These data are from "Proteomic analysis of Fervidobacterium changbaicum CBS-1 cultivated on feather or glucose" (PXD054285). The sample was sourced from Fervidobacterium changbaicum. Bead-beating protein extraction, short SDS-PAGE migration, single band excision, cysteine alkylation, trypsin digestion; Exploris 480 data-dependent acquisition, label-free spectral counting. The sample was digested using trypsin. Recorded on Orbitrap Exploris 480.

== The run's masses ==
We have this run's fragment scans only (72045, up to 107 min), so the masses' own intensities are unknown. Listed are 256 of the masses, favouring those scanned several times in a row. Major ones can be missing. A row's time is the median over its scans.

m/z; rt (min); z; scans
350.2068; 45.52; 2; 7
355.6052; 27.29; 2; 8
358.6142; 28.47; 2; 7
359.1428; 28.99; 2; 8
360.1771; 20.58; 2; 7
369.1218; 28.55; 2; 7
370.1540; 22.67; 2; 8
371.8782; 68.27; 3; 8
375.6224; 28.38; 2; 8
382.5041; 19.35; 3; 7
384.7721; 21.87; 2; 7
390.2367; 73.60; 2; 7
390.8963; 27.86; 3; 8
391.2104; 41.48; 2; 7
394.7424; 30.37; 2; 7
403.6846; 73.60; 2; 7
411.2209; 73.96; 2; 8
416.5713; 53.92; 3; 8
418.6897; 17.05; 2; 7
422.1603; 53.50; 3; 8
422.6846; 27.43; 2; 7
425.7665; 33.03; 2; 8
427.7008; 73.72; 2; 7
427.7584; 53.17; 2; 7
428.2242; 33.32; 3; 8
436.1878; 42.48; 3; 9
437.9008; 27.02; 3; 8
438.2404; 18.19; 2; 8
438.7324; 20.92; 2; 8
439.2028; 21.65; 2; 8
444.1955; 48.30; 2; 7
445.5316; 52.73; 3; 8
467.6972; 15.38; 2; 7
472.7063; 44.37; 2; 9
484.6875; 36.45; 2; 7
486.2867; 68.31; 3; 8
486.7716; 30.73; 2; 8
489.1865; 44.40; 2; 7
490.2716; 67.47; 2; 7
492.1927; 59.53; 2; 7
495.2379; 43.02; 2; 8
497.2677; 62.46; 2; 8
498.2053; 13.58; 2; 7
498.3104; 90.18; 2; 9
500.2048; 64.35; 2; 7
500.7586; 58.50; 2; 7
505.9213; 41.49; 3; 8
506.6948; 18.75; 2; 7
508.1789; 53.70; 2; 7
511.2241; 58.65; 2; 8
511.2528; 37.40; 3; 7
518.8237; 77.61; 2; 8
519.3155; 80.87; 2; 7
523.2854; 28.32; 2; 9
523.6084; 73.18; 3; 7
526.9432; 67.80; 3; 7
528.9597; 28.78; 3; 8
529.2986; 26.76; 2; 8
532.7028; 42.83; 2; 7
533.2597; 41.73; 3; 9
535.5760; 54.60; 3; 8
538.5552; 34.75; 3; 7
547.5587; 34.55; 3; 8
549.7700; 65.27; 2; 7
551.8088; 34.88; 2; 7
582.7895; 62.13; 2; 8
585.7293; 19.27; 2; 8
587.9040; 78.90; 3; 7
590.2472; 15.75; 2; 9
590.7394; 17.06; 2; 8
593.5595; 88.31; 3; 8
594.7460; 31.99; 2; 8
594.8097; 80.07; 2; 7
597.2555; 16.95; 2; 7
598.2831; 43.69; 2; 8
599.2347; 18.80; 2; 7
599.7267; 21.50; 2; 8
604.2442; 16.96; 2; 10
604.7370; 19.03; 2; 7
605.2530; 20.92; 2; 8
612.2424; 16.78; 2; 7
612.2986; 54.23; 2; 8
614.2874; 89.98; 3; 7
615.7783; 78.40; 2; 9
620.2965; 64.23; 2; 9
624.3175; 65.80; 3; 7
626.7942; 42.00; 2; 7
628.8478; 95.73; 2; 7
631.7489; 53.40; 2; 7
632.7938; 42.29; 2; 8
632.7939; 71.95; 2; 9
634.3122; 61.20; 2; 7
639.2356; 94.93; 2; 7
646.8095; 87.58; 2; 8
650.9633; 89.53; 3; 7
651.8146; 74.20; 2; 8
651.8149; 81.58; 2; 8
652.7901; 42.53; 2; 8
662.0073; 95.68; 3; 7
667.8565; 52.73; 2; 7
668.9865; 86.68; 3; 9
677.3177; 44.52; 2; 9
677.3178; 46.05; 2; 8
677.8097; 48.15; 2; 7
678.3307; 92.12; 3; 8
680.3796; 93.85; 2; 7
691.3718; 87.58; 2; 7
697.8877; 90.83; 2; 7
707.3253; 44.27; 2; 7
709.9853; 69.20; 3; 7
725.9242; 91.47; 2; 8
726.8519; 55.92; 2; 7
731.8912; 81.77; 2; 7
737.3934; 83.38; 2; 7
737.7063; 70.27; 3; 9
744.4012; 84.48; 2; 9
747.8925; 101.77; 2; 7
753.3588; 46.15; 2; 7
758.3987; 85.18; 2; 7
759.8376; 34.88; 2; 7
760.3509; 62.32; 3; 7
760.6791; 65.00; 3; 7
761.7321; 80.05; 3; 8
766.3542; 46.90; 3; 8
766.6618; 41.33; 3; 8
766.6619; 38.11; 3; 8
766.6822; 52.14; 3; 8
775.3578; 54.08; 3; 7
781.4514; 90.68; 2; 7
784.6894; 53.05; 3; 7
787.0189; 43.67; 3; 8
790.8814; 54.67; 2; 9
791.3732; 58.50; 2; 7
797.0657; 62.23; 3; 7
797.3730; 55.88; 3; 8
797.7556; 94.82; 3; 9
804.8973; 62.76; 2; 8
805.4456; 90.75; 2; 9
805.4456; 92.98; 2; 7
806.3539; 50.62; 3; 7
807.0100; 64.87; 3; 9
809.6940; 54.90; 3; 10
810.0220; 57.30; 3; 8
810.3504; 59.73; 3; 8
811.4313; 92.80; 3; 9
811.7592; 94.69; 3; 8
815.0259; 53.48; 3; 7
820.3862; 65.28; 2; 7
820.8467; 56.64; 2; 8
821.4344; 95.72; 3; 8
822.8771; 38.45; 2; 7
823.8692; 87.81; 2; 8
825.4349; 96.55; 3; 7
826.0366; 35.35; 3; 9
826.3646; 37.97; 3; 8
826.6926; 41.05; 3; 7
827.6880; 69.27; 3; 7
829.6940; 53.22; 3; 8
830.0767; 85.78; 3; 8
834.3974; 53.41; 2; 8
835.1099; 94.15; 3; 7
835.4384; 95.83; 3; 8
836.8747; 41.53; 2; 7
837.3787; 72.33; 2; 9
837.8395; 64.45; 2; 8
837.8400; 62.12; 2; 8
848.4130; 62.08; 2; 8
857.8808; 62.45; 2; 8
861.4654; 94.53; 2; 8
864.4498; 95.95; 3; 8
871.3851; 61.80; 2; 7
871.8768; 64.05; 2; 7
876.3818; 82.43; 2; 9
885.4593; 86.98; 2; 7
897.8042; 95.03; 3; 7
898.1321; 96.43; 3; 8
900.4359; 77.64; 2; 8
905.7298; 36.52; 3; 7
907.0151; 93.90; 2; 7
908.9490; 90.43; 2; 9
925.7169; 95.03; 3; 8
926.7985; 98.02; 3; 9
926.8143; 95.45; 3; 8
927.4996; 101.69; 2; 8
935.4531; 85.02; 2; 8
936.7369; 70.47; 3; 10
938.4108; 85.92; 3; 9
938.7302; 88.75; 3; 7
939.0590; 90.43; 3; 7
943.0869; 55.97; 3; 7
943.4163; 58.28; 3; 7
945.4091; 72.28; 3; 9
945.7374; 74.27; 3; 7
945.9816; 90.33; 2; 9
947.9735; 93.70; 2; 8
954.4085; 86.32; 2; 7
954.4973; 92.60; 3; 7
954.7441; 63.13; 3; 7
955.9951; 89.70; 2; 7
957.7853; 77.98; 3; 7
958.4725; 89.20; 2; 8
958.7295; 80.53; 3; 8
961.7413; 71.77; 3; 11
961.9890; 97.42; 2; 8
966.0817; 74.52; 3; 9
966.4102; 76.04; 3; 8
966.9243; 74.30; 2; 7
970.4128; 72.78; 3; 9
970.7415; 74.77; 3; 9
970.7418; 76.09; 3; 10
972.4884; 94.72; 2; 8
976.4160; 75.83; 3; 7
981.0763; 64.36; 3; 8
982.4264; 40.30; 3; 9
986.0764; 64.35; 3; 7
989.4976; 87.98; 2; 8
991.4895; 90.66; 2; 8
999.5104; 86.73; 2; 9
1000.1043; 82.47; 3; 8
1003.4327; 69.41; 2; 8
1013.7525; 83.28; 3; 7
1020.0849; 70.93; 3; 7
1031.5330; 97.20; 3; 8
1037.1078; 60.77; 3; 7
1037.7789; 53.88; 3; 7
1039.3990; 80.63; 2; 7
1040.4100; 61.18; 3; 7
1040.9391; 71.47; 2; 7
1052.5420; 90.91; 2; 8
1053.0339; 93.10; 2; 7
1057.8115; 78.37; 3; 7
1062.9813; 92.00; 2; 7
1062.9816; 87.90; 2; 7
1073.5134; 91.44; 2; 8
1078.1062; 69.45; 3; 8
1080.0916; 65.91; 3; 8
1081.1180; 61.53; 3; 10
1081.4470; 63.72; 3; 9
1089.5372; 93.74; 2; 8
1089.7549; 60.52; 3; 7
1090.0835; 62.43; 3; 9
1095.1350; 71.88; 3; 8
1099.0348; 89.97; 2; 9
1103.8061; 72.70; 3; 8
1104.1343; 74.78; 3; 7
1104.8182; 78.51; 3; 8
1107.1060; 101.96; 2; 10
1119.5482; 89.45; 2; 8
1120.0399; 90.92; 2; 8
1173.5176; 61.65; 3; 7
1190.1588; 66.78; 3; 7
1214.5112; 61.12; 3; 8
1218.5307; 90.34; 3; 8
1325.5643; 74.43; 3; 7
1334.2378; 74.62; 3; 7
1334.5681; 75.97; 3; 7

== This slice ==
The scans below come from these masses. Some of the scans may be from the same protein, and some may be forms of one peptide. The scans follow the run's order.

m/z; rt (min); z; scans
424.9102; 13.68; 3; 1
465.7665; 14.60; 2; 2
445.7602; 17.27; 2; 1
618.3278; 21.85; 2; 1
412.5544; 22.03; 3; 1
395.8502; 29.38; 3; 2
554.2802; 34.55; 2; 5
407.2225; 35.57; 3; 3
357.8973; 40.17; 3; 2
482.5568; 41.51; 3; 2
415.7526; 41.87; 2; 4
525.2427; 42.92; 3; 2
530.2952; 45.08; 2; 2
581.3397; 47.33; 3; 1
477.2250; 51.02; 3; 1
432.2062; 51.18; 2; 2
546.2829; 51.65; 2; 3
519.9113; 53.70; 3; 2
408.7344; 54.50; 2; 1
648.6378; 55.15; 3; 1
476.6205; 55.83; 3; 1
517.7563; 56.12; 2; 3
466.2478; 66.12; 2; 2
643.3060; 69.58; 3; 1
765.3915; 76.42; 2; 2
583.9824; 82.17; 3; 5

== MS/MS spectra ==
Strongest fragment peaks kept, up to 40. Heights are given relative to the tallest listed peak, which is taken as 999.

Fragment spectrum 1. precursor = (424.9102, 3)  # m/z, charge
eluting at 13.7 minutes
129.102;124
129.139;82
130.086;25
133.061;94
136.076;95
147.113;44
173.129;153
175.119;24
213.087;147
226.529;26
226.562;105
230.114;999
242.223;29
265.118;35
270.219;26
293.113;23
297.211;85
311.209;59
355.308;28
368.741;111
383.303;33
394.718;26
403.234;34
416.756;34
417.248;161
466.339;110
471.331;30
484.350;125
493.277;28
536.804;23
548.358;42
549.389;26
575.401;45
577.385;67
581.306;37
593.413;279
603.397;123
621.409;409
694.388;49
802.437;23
Peaks accounted for: y1 (147.113), y4 (471.331), y7 (802.437), y10^2 (536.804), y1-H2O (129.102), y1-NH3 (130.086), a2 (173.129)
Sequences that fit:
1) SIAAKDTDPVKK	fairly confident, 90%

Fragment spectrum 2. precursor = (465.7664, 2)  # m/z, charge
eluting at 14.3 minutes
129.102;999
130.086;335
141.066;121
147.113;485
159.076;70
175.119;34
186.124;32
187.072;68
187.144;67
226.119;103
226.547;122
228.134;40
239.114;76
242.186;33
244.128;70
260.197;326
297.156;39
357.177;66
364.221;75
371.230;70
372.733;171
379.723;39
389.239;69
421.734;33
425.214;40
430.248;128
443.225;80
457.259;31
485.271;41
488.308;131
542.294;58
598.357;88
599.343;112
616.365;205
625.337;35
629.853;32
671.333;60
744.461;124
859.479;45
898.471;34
Peaks accounted for: y1 (147.113), y2 (260.197), y3 (389.239), y4 (488.308), y5 (616.365), y6 (744.461), y6^2 (372.733), y7 (859.479), y7^2 (430.248), b2 (187.072), b4 (443.225), b5 (542.294), b6 (671.333), y1-H2O (129.102), y1-NH3 (130.086), y2-H2O (242.186), y3-H2O (371.230), y5-H2O (598.357), y5-NH3 (599.343), y6-NH3^2 (364.221), y7-NH3^2 (421.734), b3-H2O (297.156), b4-H2O (425.214), a2 (159.076), int QV (228.134), int DK (244.128), int QVE (357.177), int KQVE (485.271)
Sequences that fit:
1) ADKQVELK	confident, 99%

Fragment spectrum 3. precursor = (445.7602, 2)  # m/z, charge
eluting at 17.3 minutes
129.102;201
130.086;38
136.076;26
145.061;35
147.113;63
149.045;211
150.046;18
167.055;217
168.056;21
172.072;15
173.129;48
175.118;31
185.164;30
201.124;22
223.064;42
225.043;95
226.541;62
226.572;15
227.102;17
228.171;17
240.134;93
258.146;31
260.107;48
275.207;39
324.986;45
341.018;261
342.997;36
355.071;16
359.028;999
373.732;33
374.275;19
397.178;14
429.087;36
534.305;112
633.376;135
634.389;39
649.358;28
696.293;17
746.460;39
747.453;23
Peaks accounted for: y1 (147.113), y2 (275.207), y3 (374.275), y4 (534.305), y5 (633.376), y6 (746.460), y6^2 (373.732), b2 (145.061), b3 (258.146), y1-H2O (129.102), y1-NH3 (130.086), b3-H2O (240.134)
Sequences that fit:
1) GSLVC[Carbamidomethyl]VKK	confident, 99%

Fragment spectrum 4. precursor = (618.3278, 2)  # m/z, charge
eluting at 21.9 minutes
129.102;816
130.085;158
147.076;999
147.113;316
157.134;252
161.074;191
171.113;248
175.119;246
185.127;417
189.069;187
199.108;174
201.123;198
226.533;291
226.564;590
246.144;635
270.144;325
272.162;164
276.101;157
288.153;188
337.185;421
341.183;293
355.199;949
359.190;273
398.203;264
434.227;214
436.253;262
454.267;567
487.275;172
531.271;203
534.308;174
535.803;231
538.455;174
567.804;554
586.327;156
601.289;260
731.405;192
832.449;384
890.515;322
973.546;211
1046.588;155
Peaks accounted for: y1 (147.113), y4 (534.308), y8 (890.515), y10^2 (567.804), b2 (199.108), y1-H2O (129.102), y1-NH3 (130.085), y9-CH4SO (973.546), y10-CH4SO^2 (535.803), a2 (171.113), prec-CH4SO^2 (586.327)
Sequences that fit:
1) TPM[Oxidation]GSLVC[Carbamidomethyl]VKK	fairly confident, 90%

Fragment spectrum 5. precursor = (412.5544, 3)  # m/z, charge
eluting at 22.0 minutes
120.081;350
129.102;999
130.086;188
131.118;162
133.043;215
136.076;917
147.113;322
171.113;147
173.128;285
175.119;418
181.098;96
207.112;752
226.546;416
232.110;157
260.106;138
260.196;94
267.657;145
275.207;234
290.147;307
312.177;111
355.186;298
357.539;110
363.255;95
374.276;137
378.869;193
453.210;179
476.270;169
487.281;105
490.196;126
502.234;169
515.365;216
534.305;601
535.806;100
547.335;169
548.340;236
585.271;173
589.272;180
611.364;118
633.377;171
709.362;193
Compared with scan 3, this peptide measures about 345.14 Da heavier. The peaks in common include scan 3's y1, y2, y3, y4 and y5. Moved by the same mass: scan 3's b2 to 490.196 (b5 here).
Peaks accounted for: y1 (147.113), y2 (275.207), y3 (374.276), y4 (534.305), y4^2 (267.657), y5 (633.377), y10^3 (378.869), b5 (490.196), y1-H2O (129.102), y1-NH3 (130.086), b2-H2O (181.098), b6-H2O (585.271), a2 (171.113), int PM[Oxidation]GSL (502.234), immonium C(cam) (133.043)
Sequences that fit:
1) TPM[Oxidation]GSLVC[Carbamidomethyl]VKK	confident, 99%

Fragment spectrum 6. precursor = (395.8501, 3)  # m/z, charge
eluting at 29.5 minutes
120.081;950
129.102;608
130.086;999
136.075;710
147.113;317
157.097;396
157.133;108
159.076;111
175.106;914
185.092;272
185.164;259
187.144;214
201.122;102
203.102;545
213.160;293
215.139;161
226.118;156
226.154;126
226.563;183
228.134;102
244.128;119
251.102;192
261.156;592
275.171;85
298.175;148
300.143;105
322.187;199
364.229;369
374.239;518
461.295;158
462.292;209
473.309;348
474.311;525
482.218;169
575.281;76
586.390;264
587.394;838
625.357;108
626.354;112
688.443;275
Peaks accounted for: y2 (322.187), y3 (482.218), b2 (226.154), b5 (575.281), immonium F (120.081)
Sequences that fit:
1) KPFSDEC[Carbamidomethyl]FR	tentative, 60%

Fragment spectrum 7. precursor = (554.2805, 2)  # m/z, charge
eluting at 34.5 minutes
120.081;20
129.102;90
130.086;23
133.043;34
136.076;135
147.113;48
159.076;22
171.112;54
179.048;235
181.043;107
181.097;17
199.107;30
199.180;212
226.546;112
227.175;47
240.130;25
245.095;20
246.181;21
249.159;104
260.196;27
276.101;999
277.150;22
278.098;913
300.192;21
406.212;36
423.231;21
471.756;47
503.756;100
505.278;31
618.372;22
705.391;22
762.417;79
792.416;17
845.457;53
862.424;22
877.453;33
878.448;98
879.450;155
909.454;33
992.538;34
Compared with scan 4, the neutral mass is about 128.09 Da lighter. Shared peaks include scan 4's b2 and y1. Moved by the same mass, divided by the ion's charge: that scan's y4 to 406.212 (y3 here), y8 to 762.417 (y7 here), y10^2 to 503.756 (y9^2 here).
Peaks accounted for: y1 (147.113), y2 (246.181), y3 (406.212), y4 (505.278), y5 (618.372), y6 (705.391), y7 (762.417), y8 (909.454), y9^2 (503.756), b2 (199.107), y1-H2O (129.102), y1-NH3 (130.086), y8-CH4SO (845.457), y9-CH4SO^2 (471.756), b2-H2O (181.097), a2 (171.112), immonium C(cam) (133.043)
Sequences that fit:
1) TPM[Oxidation]GSLVC[Carbamidomethyl]VK	fairly confident, 90%

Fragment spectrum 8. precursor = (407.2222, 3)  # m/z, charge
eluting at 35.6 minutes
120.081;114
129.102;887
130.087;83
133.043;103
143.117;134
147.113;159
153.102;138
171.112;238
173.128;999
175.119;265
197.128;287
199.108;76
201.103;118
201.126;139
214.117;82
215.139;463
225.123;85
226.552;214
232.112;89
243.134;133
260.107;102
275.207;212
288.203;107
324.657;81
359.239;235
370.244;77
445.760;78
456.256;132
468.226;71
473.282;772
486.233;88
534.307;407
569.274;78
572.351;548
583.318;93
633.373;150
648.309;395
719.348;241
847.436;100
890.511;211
Against scan 4, this peptide measures about 16.00 Da lighter. The peaks in common include scan 4's b2, y1, y4 and y8.
Peaks accounted for: y1 (147.113), y2 (275.207), y4 (534.307), y5 (633.373), y8 (890.511), y8^2 (445.760), b2 (199.108), y1-H2O (129.102), y1-NH3 (130.087), b6-H2O (569.274), a2 (171.112), immonium C(cam) (133.043)
Sequences that fit:
1) TPMGSLVC[Carbamidomethyl]VKK	confident, 99%

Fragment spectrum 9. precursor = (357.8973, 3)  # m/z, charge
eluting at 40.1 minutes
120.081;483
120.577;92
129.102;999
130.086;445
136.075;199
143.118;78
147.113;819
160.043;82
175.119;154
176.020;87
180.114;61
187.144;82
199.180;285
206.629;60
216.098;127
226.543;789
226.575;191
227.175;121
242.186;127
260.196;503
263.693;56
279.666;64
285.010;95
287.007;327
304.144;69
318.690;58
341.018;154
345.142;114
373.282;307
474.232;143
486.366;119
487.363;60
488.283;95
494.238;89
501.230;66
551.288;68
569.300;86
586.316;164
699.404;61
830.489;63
Peaks accounted for: y1 (147.113), y2 (260.196), y3 (373.282), y3^2 (187.144), y4 (486.366), y7 (830.489), b2 (242.186), b5 (586.316), b6 (699.404), y1-H2O (129.102), y1-NH3 (130.086), b5-NH3 (569.300), int TNE (345.142)
Sequences that fit:
1) LKTNELLLK	confident, 99%

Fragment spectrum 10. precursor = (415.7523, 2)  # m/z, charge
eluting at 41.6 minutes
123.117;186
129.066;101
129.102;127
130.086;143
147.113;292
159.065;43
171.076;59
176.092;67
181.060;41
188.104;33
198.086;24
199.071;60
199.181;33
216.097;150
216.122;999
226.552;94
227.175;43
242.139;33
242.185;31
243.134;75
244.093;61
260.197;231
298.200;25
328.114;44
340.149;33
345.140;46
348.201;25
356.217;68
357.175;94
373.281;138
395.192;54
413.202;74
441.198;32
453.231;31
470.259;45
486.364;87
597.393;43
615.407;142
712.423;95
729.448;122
Compared with scan 9, the neutral mass is about 241.18 Da lighter. The peaks in common include that scan's y1, y2, y3 and y4. Shifted by that mass: scan 9's b5 to 345.140 (b3 here).
Peaks accounted for: y1 (147.113), y2 (260.197), y3 (373.281), y4 (486.364), y5 (615.407), y6 (729.448), b2 (216.097), b3 (345.140), y1-H2O (129.102), y1-NH3 (130.086), y2-H2O (242.185), y5-H2O (597.393), y6-NH3 (712.423), b2-H2O (198.086), b2-NH3 (199.071), b3-NH3 (328.114), b4-NH3 (441.198), a2 (188.104), int LL-CO (199.181), int LL (227.175), int EL (243.134), int NE (244.093), int ELL (356.217), int NEL (357.175), int NELL (470.259)
Sequences that fit:
1) TNELLLK	confident, 99%

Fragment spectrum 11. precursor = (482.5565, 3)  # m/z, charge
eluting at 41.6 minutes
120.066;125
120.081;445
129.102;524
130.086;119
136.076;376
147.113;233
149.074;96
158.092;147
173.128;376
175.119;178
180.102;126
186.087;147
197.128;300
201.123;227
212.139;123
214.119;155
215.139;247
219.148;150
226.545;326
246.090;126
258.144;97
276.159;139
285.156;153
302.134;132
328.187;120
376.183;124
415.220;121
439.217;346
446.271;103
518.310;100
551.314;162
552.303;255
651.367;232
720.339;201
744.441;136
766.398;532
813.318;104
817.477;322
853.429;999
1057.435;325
Peaks accounted for: y1 (175.119), y6 (813.318), y8 (1057.435), y1-NH3 (158.092), b2-CH4SO (197.128), immonium F (120.081)
Sequences that fit:
1) IM[Oxidation]KPFSDEC[Carbamidomethyl]FR	tentative, 55%

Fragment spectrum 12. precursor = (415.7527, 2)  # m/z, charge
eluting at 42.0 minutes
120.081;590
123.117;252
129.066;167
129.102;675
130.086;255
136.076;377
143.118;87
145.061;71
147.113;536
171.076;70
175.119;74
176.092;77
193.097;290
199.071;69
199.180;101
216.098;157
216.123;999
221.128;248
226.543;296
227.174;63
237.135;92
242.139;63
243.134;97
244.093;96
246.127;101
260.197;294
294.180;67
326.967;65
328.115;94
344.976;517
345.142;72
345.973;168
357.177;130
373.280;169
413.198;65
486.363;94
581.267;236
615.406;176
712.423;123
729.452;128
Same precursor as scan 10 and at about the same time. The peaks in common include that scan's b2, b3, y1, y2, y3, y4, y5 and y6.
Peaks accounted for: y1 (147.113), y2 (260.197), y3 (373.280), y4 (486.363), y5 (615.406), y6 (729.452), b2 (216.098), b3 (345.142), y1-H2O (129.102), y1-NH3 (130.086), y6-NH3 (712.423), b2-NH3 (199.071), b3-NH3 (328.115), int NEL (357.177)
Sequences that fit:
1) TNELLLK	confident, 99%

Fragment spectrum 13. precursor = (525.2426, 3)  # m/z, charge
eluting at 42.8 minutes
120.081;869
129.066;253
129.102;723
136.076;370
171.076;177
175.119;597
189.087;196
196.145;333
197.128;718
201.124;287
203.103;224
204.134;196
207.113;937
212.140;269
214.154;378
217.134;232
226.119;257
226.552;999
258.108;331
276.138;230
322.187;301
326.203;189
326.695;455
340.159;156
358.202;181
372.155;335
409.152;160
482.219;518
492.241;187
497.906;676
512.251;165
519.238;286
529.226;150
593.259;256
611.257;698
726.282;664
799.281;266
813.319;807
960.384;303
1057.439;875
Peaks accounted for: y1 (175.119), y2 (322.187), y3 (482.219), y4 (611.257), y5 (726.282), y6 (813.319), y7 (960.384), y8 (1057.439), y8^2 (529.226), b3-NH3 (372.155), a2 (214.154), prec-H2O^3 (519.238), int M[Oxidation]K (276.138), immonium F (120.081)
Sequences that fit:
1) QIM[Oxidation]KPFSDEC[Carbamidomethyl]FR	confident, 99%

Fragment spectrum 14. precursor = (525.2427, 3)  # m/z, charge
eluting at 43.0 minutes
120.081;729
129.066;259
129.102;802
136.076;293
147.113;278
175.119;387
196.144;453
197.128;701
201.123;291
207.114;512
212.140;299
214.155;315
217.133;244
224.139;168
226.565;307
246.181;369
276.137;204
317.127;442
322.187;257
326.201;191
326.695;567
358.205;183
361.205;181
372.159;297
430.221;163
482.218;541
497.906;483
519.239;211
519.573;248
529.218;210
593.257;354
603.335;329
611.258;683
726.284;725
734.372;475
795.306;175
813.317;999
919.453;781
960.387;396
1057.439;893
The same precursor as scan 13 and at about the same time. The peaks in common include that scan's y2, y3, y4, y5, y6, y7, y8 and y8^2.
Peaks accounted for: y1 (175.119), y2 (322.187), y3 (482.218), y4 (611.258), y5 (726.284), y6 (813.317), y7 (960.387), y8 (1057.439), y8^2 (529.218), y6-H2O (795.306), b2-H2O (224.139), b3-NH3 (372.159), a2 (214.155), prec-H2O^3 (519.239), int M[Oxidation]K (276.137), immonium F (120.081), prec-H2O^3 isotope (519.573)
Sequences that fit:
1) QIM[Oxidation]KPFSDEC[Carbamidomethyl]FR	confident, 99%

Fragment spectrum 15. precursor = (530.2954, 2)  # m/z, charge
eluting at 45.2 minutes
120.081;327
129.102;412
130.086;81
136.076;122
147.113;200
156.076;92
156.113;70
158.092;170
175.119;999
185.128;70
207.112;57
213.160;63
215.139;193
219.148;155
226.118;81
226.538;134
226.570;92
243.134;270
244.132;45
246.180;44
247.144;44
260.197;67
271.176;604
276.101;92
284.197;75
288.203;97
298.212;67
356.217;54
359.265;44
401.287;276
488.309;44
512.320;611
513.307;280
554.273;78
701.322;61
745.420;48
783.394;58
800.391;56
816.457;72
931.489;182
Peaks accounted for: y1 (147.113), y2 (260.197), y3 (359.265), y4 (488.309), y6 (745.420), y7 (816.457), y8 (931.489), b2 (244.132), b6 (701.322), b7 (800.391), y1-H2O (129.102), y1-NH3 (130.086), b2-H2O (226.118), b5-H2O (554.273)
Sequences that fit:
1) KDAAWEVLK	confident, 99%

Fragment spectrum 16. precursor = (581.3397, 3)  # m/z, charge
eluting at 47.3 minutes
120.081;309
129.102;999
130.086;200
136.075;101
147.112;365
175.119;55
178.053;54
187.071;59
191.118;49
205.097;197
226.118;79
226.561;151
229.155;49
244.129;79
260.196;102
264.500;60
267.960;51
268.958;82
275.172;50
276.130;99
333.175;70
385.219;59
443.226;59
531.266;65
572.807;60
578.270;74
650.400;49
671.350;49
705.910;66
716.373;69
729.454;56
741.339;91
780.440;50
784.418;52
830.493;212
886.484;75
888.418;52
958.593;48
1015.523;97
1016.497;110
Against scan 9, this peptide measures about 670.33 Da heavier. Shared peaks include that scan's y1, y2 and y7.
Peaks accounted for: y1 (147.112), y2 (260.196), y6 (729.454), y7 (830.493), y8 (958.593), y11^2 (650.400), b2 (187.071), b4 (443.226), b7 (784.418), y1-H2O (129.102), y1-NH3 (130.086), y12-NH3^2 (705.910)
Sequences that fit:
1) ADKQVELKTNELLLK	confident, 99%

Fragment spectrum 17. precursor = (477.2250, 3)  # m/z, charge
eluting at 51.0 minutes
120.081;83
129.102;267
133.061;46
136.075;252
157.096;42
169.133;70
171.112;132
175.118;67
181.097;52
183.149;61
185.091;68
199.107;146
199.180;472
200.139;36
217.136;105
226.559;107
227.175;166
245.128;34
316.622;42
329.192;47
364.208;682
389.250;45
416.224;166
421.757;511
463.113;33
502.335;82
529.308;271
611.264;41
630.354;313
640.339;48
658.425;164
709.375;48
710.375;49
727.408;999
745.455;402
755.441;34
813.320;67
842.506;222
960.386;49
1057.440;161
Compared with scan 13, this peptide measures about 144.05 Da lighter. The peaks in common include that scan's y1, y4, y6, y7 and y8.
Peaks accounted for: y1 (175.118), y4 (611.264), y6 (813.320), y7 (960.386), y8 (1057.440), b2 (245.128), a2 (217.136), immonium F (120.081)
Sequences that fit:
1) IMKPFSDEC[Carbamidomethyl]FR	fairly confident, 90%

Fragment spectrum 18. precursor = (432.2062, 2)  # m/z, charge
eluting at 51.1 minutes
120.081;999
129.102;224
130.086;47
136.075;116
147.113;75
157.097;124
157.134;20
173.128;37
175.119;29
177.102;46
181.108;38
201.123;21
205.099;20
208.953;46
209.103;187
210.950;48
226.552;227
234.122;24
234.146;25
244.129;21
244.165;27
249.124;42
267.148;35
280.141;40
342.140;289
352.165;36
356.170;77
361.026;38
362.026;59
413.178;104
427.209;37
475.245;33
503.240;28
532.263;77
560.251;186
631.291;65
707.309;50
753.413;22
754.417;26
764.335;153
Peaks accounted for: y3 (342.140), y4 (413.178), y5 (560.251), y6 (707.309), y7 (764.335), b2 (157.097), a2 (129.102), int GF-CO (177.102), int AH-CO (181.108), int GF (205.099), int AH (209.103), int AHA (280.141), int GFF (352.165), int FAH (356.170), int FAHA (427.209), int FFAH (503.240), immonium F (120.081)
Sequences that fit:
1) VGFFAHAD	confident, 99%

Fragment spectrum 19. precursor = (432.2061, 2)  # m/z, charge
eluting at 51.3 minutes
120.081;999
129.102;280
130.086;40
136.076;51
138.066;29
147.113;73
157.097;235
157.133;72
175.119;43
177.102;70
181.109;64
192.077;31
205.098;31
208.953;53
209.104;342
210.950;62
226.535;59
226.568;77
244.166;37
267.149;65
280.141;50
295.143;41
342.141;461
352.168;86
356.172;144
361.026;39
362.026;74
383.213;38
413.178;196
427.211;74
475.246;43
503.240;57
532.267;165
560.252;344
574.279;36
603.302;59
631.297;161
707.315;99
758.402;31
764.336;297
The same precursor as scan 18 and at about the same time. Shared peaks include scan 18's b2, y3, y4, y5, y6 and y7.
Peaks accounted for: y3 (342.141), y4 (413.178), y5 (560.252), y6 (707.315), y7 (764.336), b2 (157.097), a2 (129.102), int GF-CO (177.102), int AH-CO (181.109), int GF (205.098), int AH (209.104), int FF-CO (267.149), int AHA (280.141), int FF (295.143), int GFF (352.168), int FAH (356.172), int FAHA (427.211), int FFAH (503.240), immonium F (120.081)
Sequences that fit:
1) VGFFAHAD	confident, 99%

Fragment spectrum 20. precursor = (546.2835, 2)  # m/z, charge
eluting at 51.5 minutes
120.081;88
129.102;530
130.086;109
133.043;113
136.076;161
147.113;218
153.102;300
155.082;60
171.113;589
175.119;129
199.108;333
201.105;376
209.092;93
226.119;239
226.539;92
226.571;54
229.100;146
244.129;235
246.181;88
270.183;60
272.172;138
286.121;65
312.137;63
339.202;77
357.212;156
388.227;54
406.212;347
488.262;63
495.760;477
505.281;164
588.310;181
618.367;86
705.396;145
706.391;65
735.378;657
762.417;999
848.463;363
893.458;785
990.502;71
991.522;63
Relative to scan 7, this peptide measures about 15.99 Da lighter. The peaks in common include scan 7's b2, y1, y2, y3, y4, y5, y6 and y7. Moved by the same mass, divided by the ion's charge: that scan's y8 to 893.458, y9^2 to 495.760.
Peaks accounted for: y1 (147.113), y2 (246.181), y3 (406.212), y4 (505.281), y5 (618.367), y6 (705.396), y7 (762.417), y8 (893.458), y9 (990.502), y9^2 (495.760), b2 (199.108), y1-H2O (129.102), y1-NH3 (130.086), b3-H2O (312.137), a2 (171.113), int PM-CO (201.105), int PM (229.100), int PMG (286.121), int GSLV (357.212), immonium C(cam) (133.043)
Sequences that fit:
1) TPMGSLVC[Carbamidomethyl]VK	confident, 99%

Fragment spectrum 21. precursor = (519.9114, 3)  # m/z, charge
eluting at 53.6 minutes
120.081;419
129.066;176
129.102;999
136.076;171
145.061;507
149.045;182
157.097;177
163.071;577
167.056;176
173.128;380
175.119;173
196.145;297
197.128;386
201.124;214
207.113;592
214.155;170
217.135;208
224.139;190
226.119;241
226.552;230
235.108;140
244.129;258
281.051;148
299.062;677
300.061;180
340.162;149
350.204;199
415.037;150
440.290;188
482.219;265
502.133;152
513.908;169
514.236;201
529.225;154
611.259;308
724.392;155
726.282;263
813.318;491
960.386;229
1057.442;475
Compared with scan 13, the neutral mass is about 15.99 Da lighter. Recurring here: that scan's y1, y3, y4, y5, y6, y7, y8 and y8^2.
Peaks accounted for: y1 (175.119), y3 (482.219), y4 (611.259), y5 (726.282), y6 (813.318), y7 (960.386), y8 (1057.442), y8^2 (529.225), b2-H2O (224.139), a2 (214.155), prec-H2O^3 (513.908), prec-NH3^3 (514.236), immonium F (120.081)
Sequences that fit:
1) QIMKPFSDEC[Carbamidomethyl]FR	confident, 99%

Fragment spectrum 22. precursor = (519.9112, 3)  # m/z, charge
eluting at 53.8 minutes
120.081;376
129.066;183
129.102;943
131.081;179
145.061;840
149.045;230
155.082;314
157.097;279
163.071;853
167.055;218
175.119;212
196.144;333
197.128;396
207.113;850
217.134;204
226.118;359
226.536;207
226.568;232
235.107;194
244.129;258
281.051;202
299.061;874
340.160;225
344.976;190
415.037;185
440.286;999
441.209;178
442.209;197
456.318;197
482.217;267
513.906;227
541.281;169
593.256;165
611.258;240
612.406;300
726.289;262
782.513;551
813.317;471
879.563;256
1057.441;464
The same precursor as scan 21 and at about the same time. Shared peaks include scan 21's y1, y3, y4, y5, y6 and y8.
Peaks accounted for: y1 (175.119), y3 (482.217), y4 (611.258), y5 (726.289), y6 (813.317), y8 (1057.441), y4-H2O (593.256), prec-H2O^3 (513.906), immonium F (120.081)
Sequences that fit:
1) QIMKPFSDEC[Carbamidomethyl]FR	confident, 99%

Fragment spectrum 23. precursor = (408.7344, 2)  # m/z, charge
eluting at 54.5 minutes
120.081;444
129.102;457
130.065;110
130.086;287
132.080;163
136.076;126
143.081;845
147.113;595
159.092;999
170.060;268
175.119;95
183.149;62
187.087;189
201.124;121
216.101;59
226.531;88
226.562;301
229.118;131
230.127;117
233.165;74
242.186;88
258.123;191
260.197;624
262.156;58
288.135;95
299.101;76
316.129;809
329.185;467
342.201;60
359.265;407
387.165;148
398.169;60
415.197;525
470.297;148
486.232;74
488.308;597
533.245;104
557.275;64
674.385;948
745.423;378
Compared with scan 15, the neutral mass is about 243.12 Da lighter. The peaks in common include that scan's y1, y2, y3, y4 and y6. Moved by the same mass: that scan's b7 to 557.275 (b5 here).
Peaks accounted for: y1 (147.113), y2 (260.197), y3 (359.265), y4 (488.308), y5 (674.385), y6 (745.423), b2 (143.081), b5 (557.275), y1-H2O (129.102), y1-NH3 (130.086), y2-H2O (242.186), y4-H2O (470.297), y5-NH3^2 (329.185), int EV-CO (201.124), int EV (229.118), int AW-CO (230.127), int AW (258.123), int WE-CO (288.135), int WE (316.129), int EVL (342.201), int AWE (387.165), int WEV (415.197), int AWEV (486.232), immonium W (159.092)
Sequences that fit:
1) AAWEVLK	confident, 99%

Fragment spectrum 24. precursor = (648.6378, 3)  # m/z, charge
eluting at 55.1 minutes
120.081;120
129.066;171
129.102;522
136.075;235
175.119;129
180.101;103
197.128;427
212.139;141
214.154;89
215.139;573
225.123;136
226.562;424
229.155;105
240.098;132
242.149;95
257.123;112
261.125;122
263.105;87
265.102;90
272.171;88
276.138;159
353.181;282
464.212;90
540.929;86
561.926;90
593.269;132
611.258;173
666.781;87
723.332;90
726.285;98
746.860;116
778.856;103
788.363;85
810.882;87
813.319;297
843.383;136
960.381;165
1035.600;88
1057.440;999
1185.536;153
Against scan 14, this peptide measures about 370.19 Da heavier. Recurring here: that scan's y1, y4, y5, y6, y7 and y8.
Peaks accounted for: y1 (175.119), y4 (611.258), y5 (726.285), y6 (813.319), y7 (960.381), y8 (1057.440), y9 (1185.536), y9^2 (593.269), y10^2 (666.781), y11^2 (723.332), y12-NH3^2 (778.856), b2-H2O (225.123), b3-H2O (353.181), a2 (215.139), int IQ-CO (214.154), int IQ (242.149), int QQ (257.123), int IM[Oxidation] (261.125), int M[Oxidation]K (276.138), immonium F (120.081)
Sequences that fit:
1) EIQQIM[Oxidation]KPFSDEC[Carbamidomethyl]FR	confident, 99%

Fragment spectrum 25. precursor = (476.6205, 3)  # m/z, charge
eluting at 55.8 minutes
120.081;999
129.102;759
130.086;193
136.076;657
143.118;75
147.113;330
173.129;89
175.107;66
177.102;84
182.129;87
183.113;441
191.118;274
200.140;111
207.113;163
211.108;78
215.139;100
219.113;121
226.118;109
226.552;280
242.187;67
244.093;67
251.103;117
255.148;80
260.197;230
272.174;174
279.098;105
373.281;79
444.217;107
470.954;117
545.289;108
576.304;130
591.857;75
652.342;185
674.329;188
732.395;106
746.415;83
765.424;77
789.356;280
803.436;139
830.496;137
Compared with scan 16, this peptide measures about 314.16 Da lighter. Recurring here: that scan's y1, y2 and y7.
Peaks accounted for: y1 (147.113), y2 (260.197), y3 (373.281), y7 (830.496), y1-H2O (129.102), y1-NH3 (130.086), y2-H2O (242.187), y10-H2O^2 (591.857), b2-NH3 (211.108), a2 (200.140), prec-NH3^3 (470.954)
Sequences that fit:
1) QVELKTNELLLK	fairly confident, 90%

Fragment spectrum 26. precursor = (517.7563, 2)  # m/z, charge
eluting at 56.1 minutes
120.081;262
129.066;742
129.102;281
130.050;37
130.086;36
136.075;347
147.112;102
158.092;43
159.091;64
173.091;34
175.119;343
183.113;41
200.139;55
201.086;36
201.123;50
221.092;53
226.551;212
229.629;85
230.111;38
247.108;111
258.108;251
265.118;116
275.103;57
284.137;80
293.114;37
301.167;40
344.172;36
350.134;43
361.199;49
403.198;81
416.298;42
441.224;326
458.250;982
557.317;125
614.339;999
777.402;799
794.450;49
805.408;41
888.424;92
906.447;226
Peaks accounted for: y1 (175.119), y2 (361.199), y3 (458.250), y4 (557.317), y5 (614.339), y6 (777.402), y7 (906.447), b2 (129.066), b3 (258.108), y1-NH3 (158.092), y2-NH3 (344.172), y3-NH3 (441.224), a3 (230.111), int AE-CO (173.091), int AE (201.086), int YG (221.092), int EY-CO (265.118), int EY-H2O (275.103), int PW (284.137), int EY (293.114), int EYG (350.134), immonium Y (136.075), immonium W (159.091)
Sequences that fit:
1) GAEYGVPWR	confident, 99%

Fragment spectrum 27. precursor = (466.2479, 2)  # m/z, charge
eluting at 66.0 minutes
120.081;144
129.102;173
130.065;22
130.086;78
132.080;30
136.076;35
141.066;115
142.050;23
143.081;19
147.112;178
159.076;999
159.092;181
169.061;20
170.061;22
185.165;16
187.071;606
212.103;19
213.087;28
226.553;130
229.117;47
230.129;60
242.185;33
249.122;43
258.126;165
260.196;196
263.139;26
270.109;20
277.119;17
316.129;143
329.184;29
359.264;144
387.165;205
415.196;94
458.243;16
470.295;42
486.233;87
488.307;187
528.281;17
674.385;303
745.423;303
Compared with scan 23, the neutral mass is about 115.03 Da heavier. The peaks in common include scan 23's y1, y2, y3, y4, y5 and y6.
Peaks accounted for: y1 (147.112), y2 (260.196), y3 (359.264), y4 (488.307), y5 (674.385), y6 (745.423), b2 (187.071), y1-H2O (129.102), y1-NH3 (130.086), y2-H2O (242.185), y4-H2O (470.295), y5-NH3^2 (329.184), b2-H2O (169.061), a2 (159.076), int AA (143.081), int EV (229.117), int WE (316.129), int AWE (387.165), int WEV (415.196), int AWEV (486.233), int WEVL (528.281), immonium W (159.092)
Sequences that fit:
1) DAAWEVLK	confident, 99%

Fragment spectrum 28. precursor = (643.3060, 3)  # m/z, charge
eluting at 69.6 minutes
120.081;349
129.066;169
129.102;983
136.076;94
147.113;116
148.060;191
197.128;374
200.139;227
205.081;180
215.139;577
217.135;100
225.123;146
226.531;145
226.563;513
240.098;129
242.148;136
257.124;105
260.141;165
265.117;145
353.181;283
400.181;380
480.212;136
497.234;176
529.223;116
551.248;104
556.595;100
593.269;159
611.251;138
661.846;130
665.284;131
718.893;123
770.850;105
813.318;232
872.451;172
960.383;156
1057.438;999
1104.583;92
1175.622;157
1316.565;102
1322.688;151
Against scan 24, this peptide measures about 16.00 Da lighter. Recurring here: scan 24's y4, y6, y7, y8 and y9^2.
Peaks accounted for: y4 (611.251), y6 (813.318), y7 (960.383), y8 (1057.438), y8^2 (529.223), y9^2 (593.269), y10 (1316.565), y12-NH3^2 (770.850), b2-H2O (225.123), b3-H2O (353.181), a2 (215.139), immonium F (120.081)
Sequences that fit:
1) EIQQIMKPFSDEC[Carbamidomethyl]FR	fairly confident, 90%

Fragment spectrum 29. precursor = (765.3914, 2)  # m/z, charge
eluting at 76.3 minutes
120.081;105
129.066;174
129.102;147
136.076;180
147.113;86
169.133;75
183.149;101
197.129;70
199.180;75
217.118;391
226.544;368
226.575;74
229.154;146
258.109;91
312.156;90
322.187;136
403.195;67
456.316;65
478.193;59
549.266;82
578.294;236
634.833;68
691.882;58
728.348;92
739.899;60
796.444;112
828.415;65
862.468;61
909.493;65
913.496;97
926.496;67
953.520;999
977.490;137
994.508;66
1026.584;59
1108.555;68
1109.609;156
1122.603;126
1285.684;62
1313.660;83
Against scan 26, the neutral mass is about 495.27 Da heavier. The peaks in common include scan 26's b2 and b3. Moved by the same mass: scan 26's y3 to 953.520 (y8 here), y5 to 1109.609 (y10 here).
Peaks accounted for: y2 (217.118), y8 (953.520), y10 (1109.609), b2 (129.066), b3 (258.109), b5 (478.193), b12 (1313.660), int VP-CO (169.133), int VP (197.129), immonium Y (136.076)
Sequences that fit:
1) GAEYGVPWRVPTPT	leaning, 80%

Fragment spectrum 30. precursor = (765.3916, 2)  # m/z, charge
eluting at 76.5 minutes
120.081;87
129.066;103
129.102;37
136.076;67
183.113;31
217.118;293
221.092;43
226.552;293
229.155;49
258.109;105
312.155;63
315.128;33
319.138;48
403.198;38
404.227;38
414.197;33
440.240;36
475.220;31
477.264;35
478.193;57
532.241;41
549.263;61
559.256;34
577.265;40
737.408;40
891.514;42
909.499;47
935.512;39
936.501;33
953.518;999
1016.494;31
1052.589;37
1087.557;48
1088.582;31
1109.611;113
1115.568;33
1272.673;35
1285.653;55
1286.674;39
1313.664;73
Against scan 26, the neutral mass is about 495.27 Da heavier. Recurring here: scan 26's b2 and b3. Moved by the same mass: scan 26's y3 to 953.518 (y8 here), y4 to 1052.589 (y9 here), y5 to 1109.611 (y10 here), y6 to 1272.673 (y11 here).
Peaks accounted for: y2 (217.118), y8 (953.518), y8^2 (477.264), y9 (1052.589), y10 (1109.611), y11 (1272.673), b2 (129.066), b3 (258.109), b5 (478.193), b6 (577.265), b9 (1016.494), b10 (1115.568), b12 (1313.664), y8-H2O (935.512), y8-NH3 (936.501), b6-H2O (559.256), a6 (549.263), int YG (221.092), int PWR (440.240), int PWRVPT (737.408), immonium Y (136.076)
Sequences that fit:
1) GAEYGVPWRVPTPT	confident, 99%

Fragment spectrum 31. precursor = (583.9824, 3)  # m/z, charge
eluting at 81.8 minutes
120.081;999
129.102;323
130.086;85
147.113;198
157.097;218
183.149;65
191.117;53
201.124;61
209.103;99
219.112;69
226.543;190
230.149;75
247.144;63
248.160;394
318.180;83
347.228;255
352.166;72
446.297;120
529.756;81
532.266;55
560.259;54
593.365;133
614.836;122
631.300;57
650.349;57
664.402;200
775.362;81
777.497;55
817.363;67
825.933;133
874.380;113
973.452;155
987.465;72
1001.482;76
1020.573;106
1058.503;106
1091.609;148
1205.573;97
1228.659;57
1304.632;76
Peaks accounted for: y1 (147.113), y2 (248.160), y3 (347.228), y4 (446.297), y5 (593.365), y6 (664.402), y9 (1020.573), y10 (1091.609), y11 (1228.659), y11^2 (614.836), y12^2 (650.349), y15^2 (825.933), b2 (157.097), b9 (973.452), b12 (1304.632), y1-NH3 (130.086), y2-H2O (230.149), a2 (129.102), int FA-CO (191.117), int VT (201.124), int AH (209.103), int FA (219.112), int FV (247.144), int AFV (318.180), int GFF (352.166), immonium F (120.081)
Sequences that fit:
1) VGFFAHADQIAFVVTK	confident, 99%

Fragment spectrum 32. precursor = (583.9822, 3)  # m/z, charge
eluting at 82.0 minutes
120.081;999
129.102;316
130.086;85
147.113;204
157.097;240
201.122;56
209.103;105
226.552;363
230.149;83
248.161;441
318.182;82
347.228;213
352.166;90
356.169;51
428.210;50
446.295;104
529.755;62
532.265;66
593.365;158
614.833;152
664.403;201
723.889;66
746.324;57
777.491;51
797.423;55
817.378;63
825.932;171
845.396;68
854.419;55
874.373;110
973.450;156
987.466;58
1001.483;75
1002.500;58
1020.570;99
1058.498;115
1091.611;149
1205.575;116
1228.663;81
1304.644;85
The same precursor as scan 31 and at about the same time. Recurring here: that scan's y4, y5, y6, y9, y10, y11, y11^2 and y15^2.
Peaks accounted for: y1 (147.113), y2 (248.161), y3 (347.228), y4 (446.295), y5 (593.365), y6 (664.403), y7 (777.491), y9 (1020.570), y10 (1091.611), y11 (1228.663), y11^2 (614.833), y13^2 (723.889), y14^2 (797.423), y15^2 (825.932), b2 (157.097), b8 (845.396), b9 (973.450), b12 (1304.644), y1-NH3 (130.086), y2-H2O (230.149), a2 (129.102), int VT (201.122), int AH (209.103), int AFV (318.182), int GFF (352.166), int FAH (356.169), int ADQI (428.210), immonium F (120.081)
Sequences that fit:
1) VGFFAHADQIAFVVTK	confident, 99%

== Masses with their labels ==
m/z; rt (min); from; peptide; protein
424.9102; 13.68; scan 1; SIAAKDTDPVKK; ABC transporter substrate-binding protein (A0ABX5QRX1)
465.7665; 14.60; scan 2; ADKQVELK; M42 family peptidase (A0ABX5QRF8)
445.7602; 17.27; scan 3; GSLVC[Carbamidomethyl]VKK; M42 family peptidase (A0ABX5QRF8)
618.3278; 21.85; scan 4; TPM[Oxidation]GSLVC[Carbamidomethyl]VKK; M42 family peptidase (A0ABX5QRF8)
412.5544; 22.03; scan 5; TPM[Oxidation]GSLVC[Carbamidomethyl]VKK; M42 family peptidase (A0ABX5QRF8)
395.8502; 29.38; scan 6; KPFSDEC[Carbamidomethyl]FR (uncertain); M42 family peptidase (A0ABX5QRF8), if the peptide is right
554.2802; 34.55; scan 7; TPM[Oxidation]GSLVC[Carbamidomethyl]VK; M42 family peptidase (A0ABX5QRF8)
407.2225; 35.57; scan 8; TPMGSLVC[Carbamidomethyl]VKK; M42 family peptidase (A0ABX5QRF8)
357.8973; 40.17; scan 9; LKTNELLLK; M42 family peptidase (A0ABX5QRF8)
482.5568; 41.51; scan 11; IM[Oxidation]KPFSDEC[Carbamidomethyl]FR (uncertain); M42 family peptidase (A0ABX5QRF8), if the peptide is right
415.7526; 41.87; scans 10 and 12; TNELLLK; M42 family peptidase (A0ABX5QRF8)
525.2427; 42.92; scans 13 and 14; QIM[Oxidation]KPFSDEC[Carbamidomethyl]FR; M42 family peptidase (A0ABX5QRF8)
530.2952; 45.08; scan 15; KDAAWEVLK; ABC transporter substrate-binding protein (A0ABX5QRX1)
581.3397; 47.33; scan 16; ADKQVELKTNELLLK; M42 family peptidase (A0ABX5QRF8)
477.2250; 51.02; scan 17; IMKPFSDEC[Carbamidomethyl]FR; M42 family peptidase (A0ABX5QRF8)
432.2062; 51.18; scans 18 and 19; VGFFAHAD; M42 family peptidase (A0ABX5QRF8)
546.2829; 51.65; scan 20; TPMGSLVC[Carbamidomethyl]VK; M42 family peptidase (A0ABX5QRF8)
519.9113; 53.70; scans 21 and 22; QIMKPFSDEC[Carbamidomethyl]FR; M42 family peptidase (A0ABX5QRF8)
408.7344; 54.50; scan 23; AAWEVLK; ABC transporter substrate-binding protein (A0ABX5QRX1)
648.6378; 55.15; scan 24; EIQQIM[Oxidation]KPFSDEC[Carbamidomethyl]FR; M42 family peptidase (A0ABX5QRF8)
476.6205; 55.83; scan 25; QVELKTNELLLK; M42 family peptidase (A0ABX5QRF8)
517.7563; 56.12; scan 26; GAEYGVPWR; ABC transporter substrate-binding protein (A0ABX5QRX1)
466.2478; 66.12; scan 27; DAAWEVLK; ABC transporter substrate-binding protein (A0ABX5QRX1)
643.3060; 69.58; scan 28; EIQQIMKPFSDEC[Carbamidomethyl]FR; M42 family peptidase (A0ABX5QRF8)
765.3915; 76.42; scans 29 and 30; GAEYGVPWRVPTPT; ABC transporter substrate-binding protein (A0ABX5QRX1)
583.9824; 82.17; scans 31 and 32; VGFFAHADQIAFVVTK; M42 family peptidase (A0ABX5QRF8)

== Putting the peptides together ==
- Scans 1, 15, 23, 26, 27 and 30: 6 peptides of ABC transporter substrate-binding protein (CBS1_05495, A0ABX5QRX1). These scans cover residues 306-314, 336-347 and 352-365 of its 406 residues. Scan 29 may belong here too.
- Scans 2, 3, 4, 5, 7, 8, 9, 10, 12, 13, 14, 16, 17, 18, 19, 20, 21, 22, 24, 25, 28, 31 and 32: 13 peptides of M42 family peptidase (CBS1_04255, A0ABX5QRF8). These scans cover residues 2-16, 33-58 and 64-79 of its 359 residues. Scans 6 and 11 may belong here too.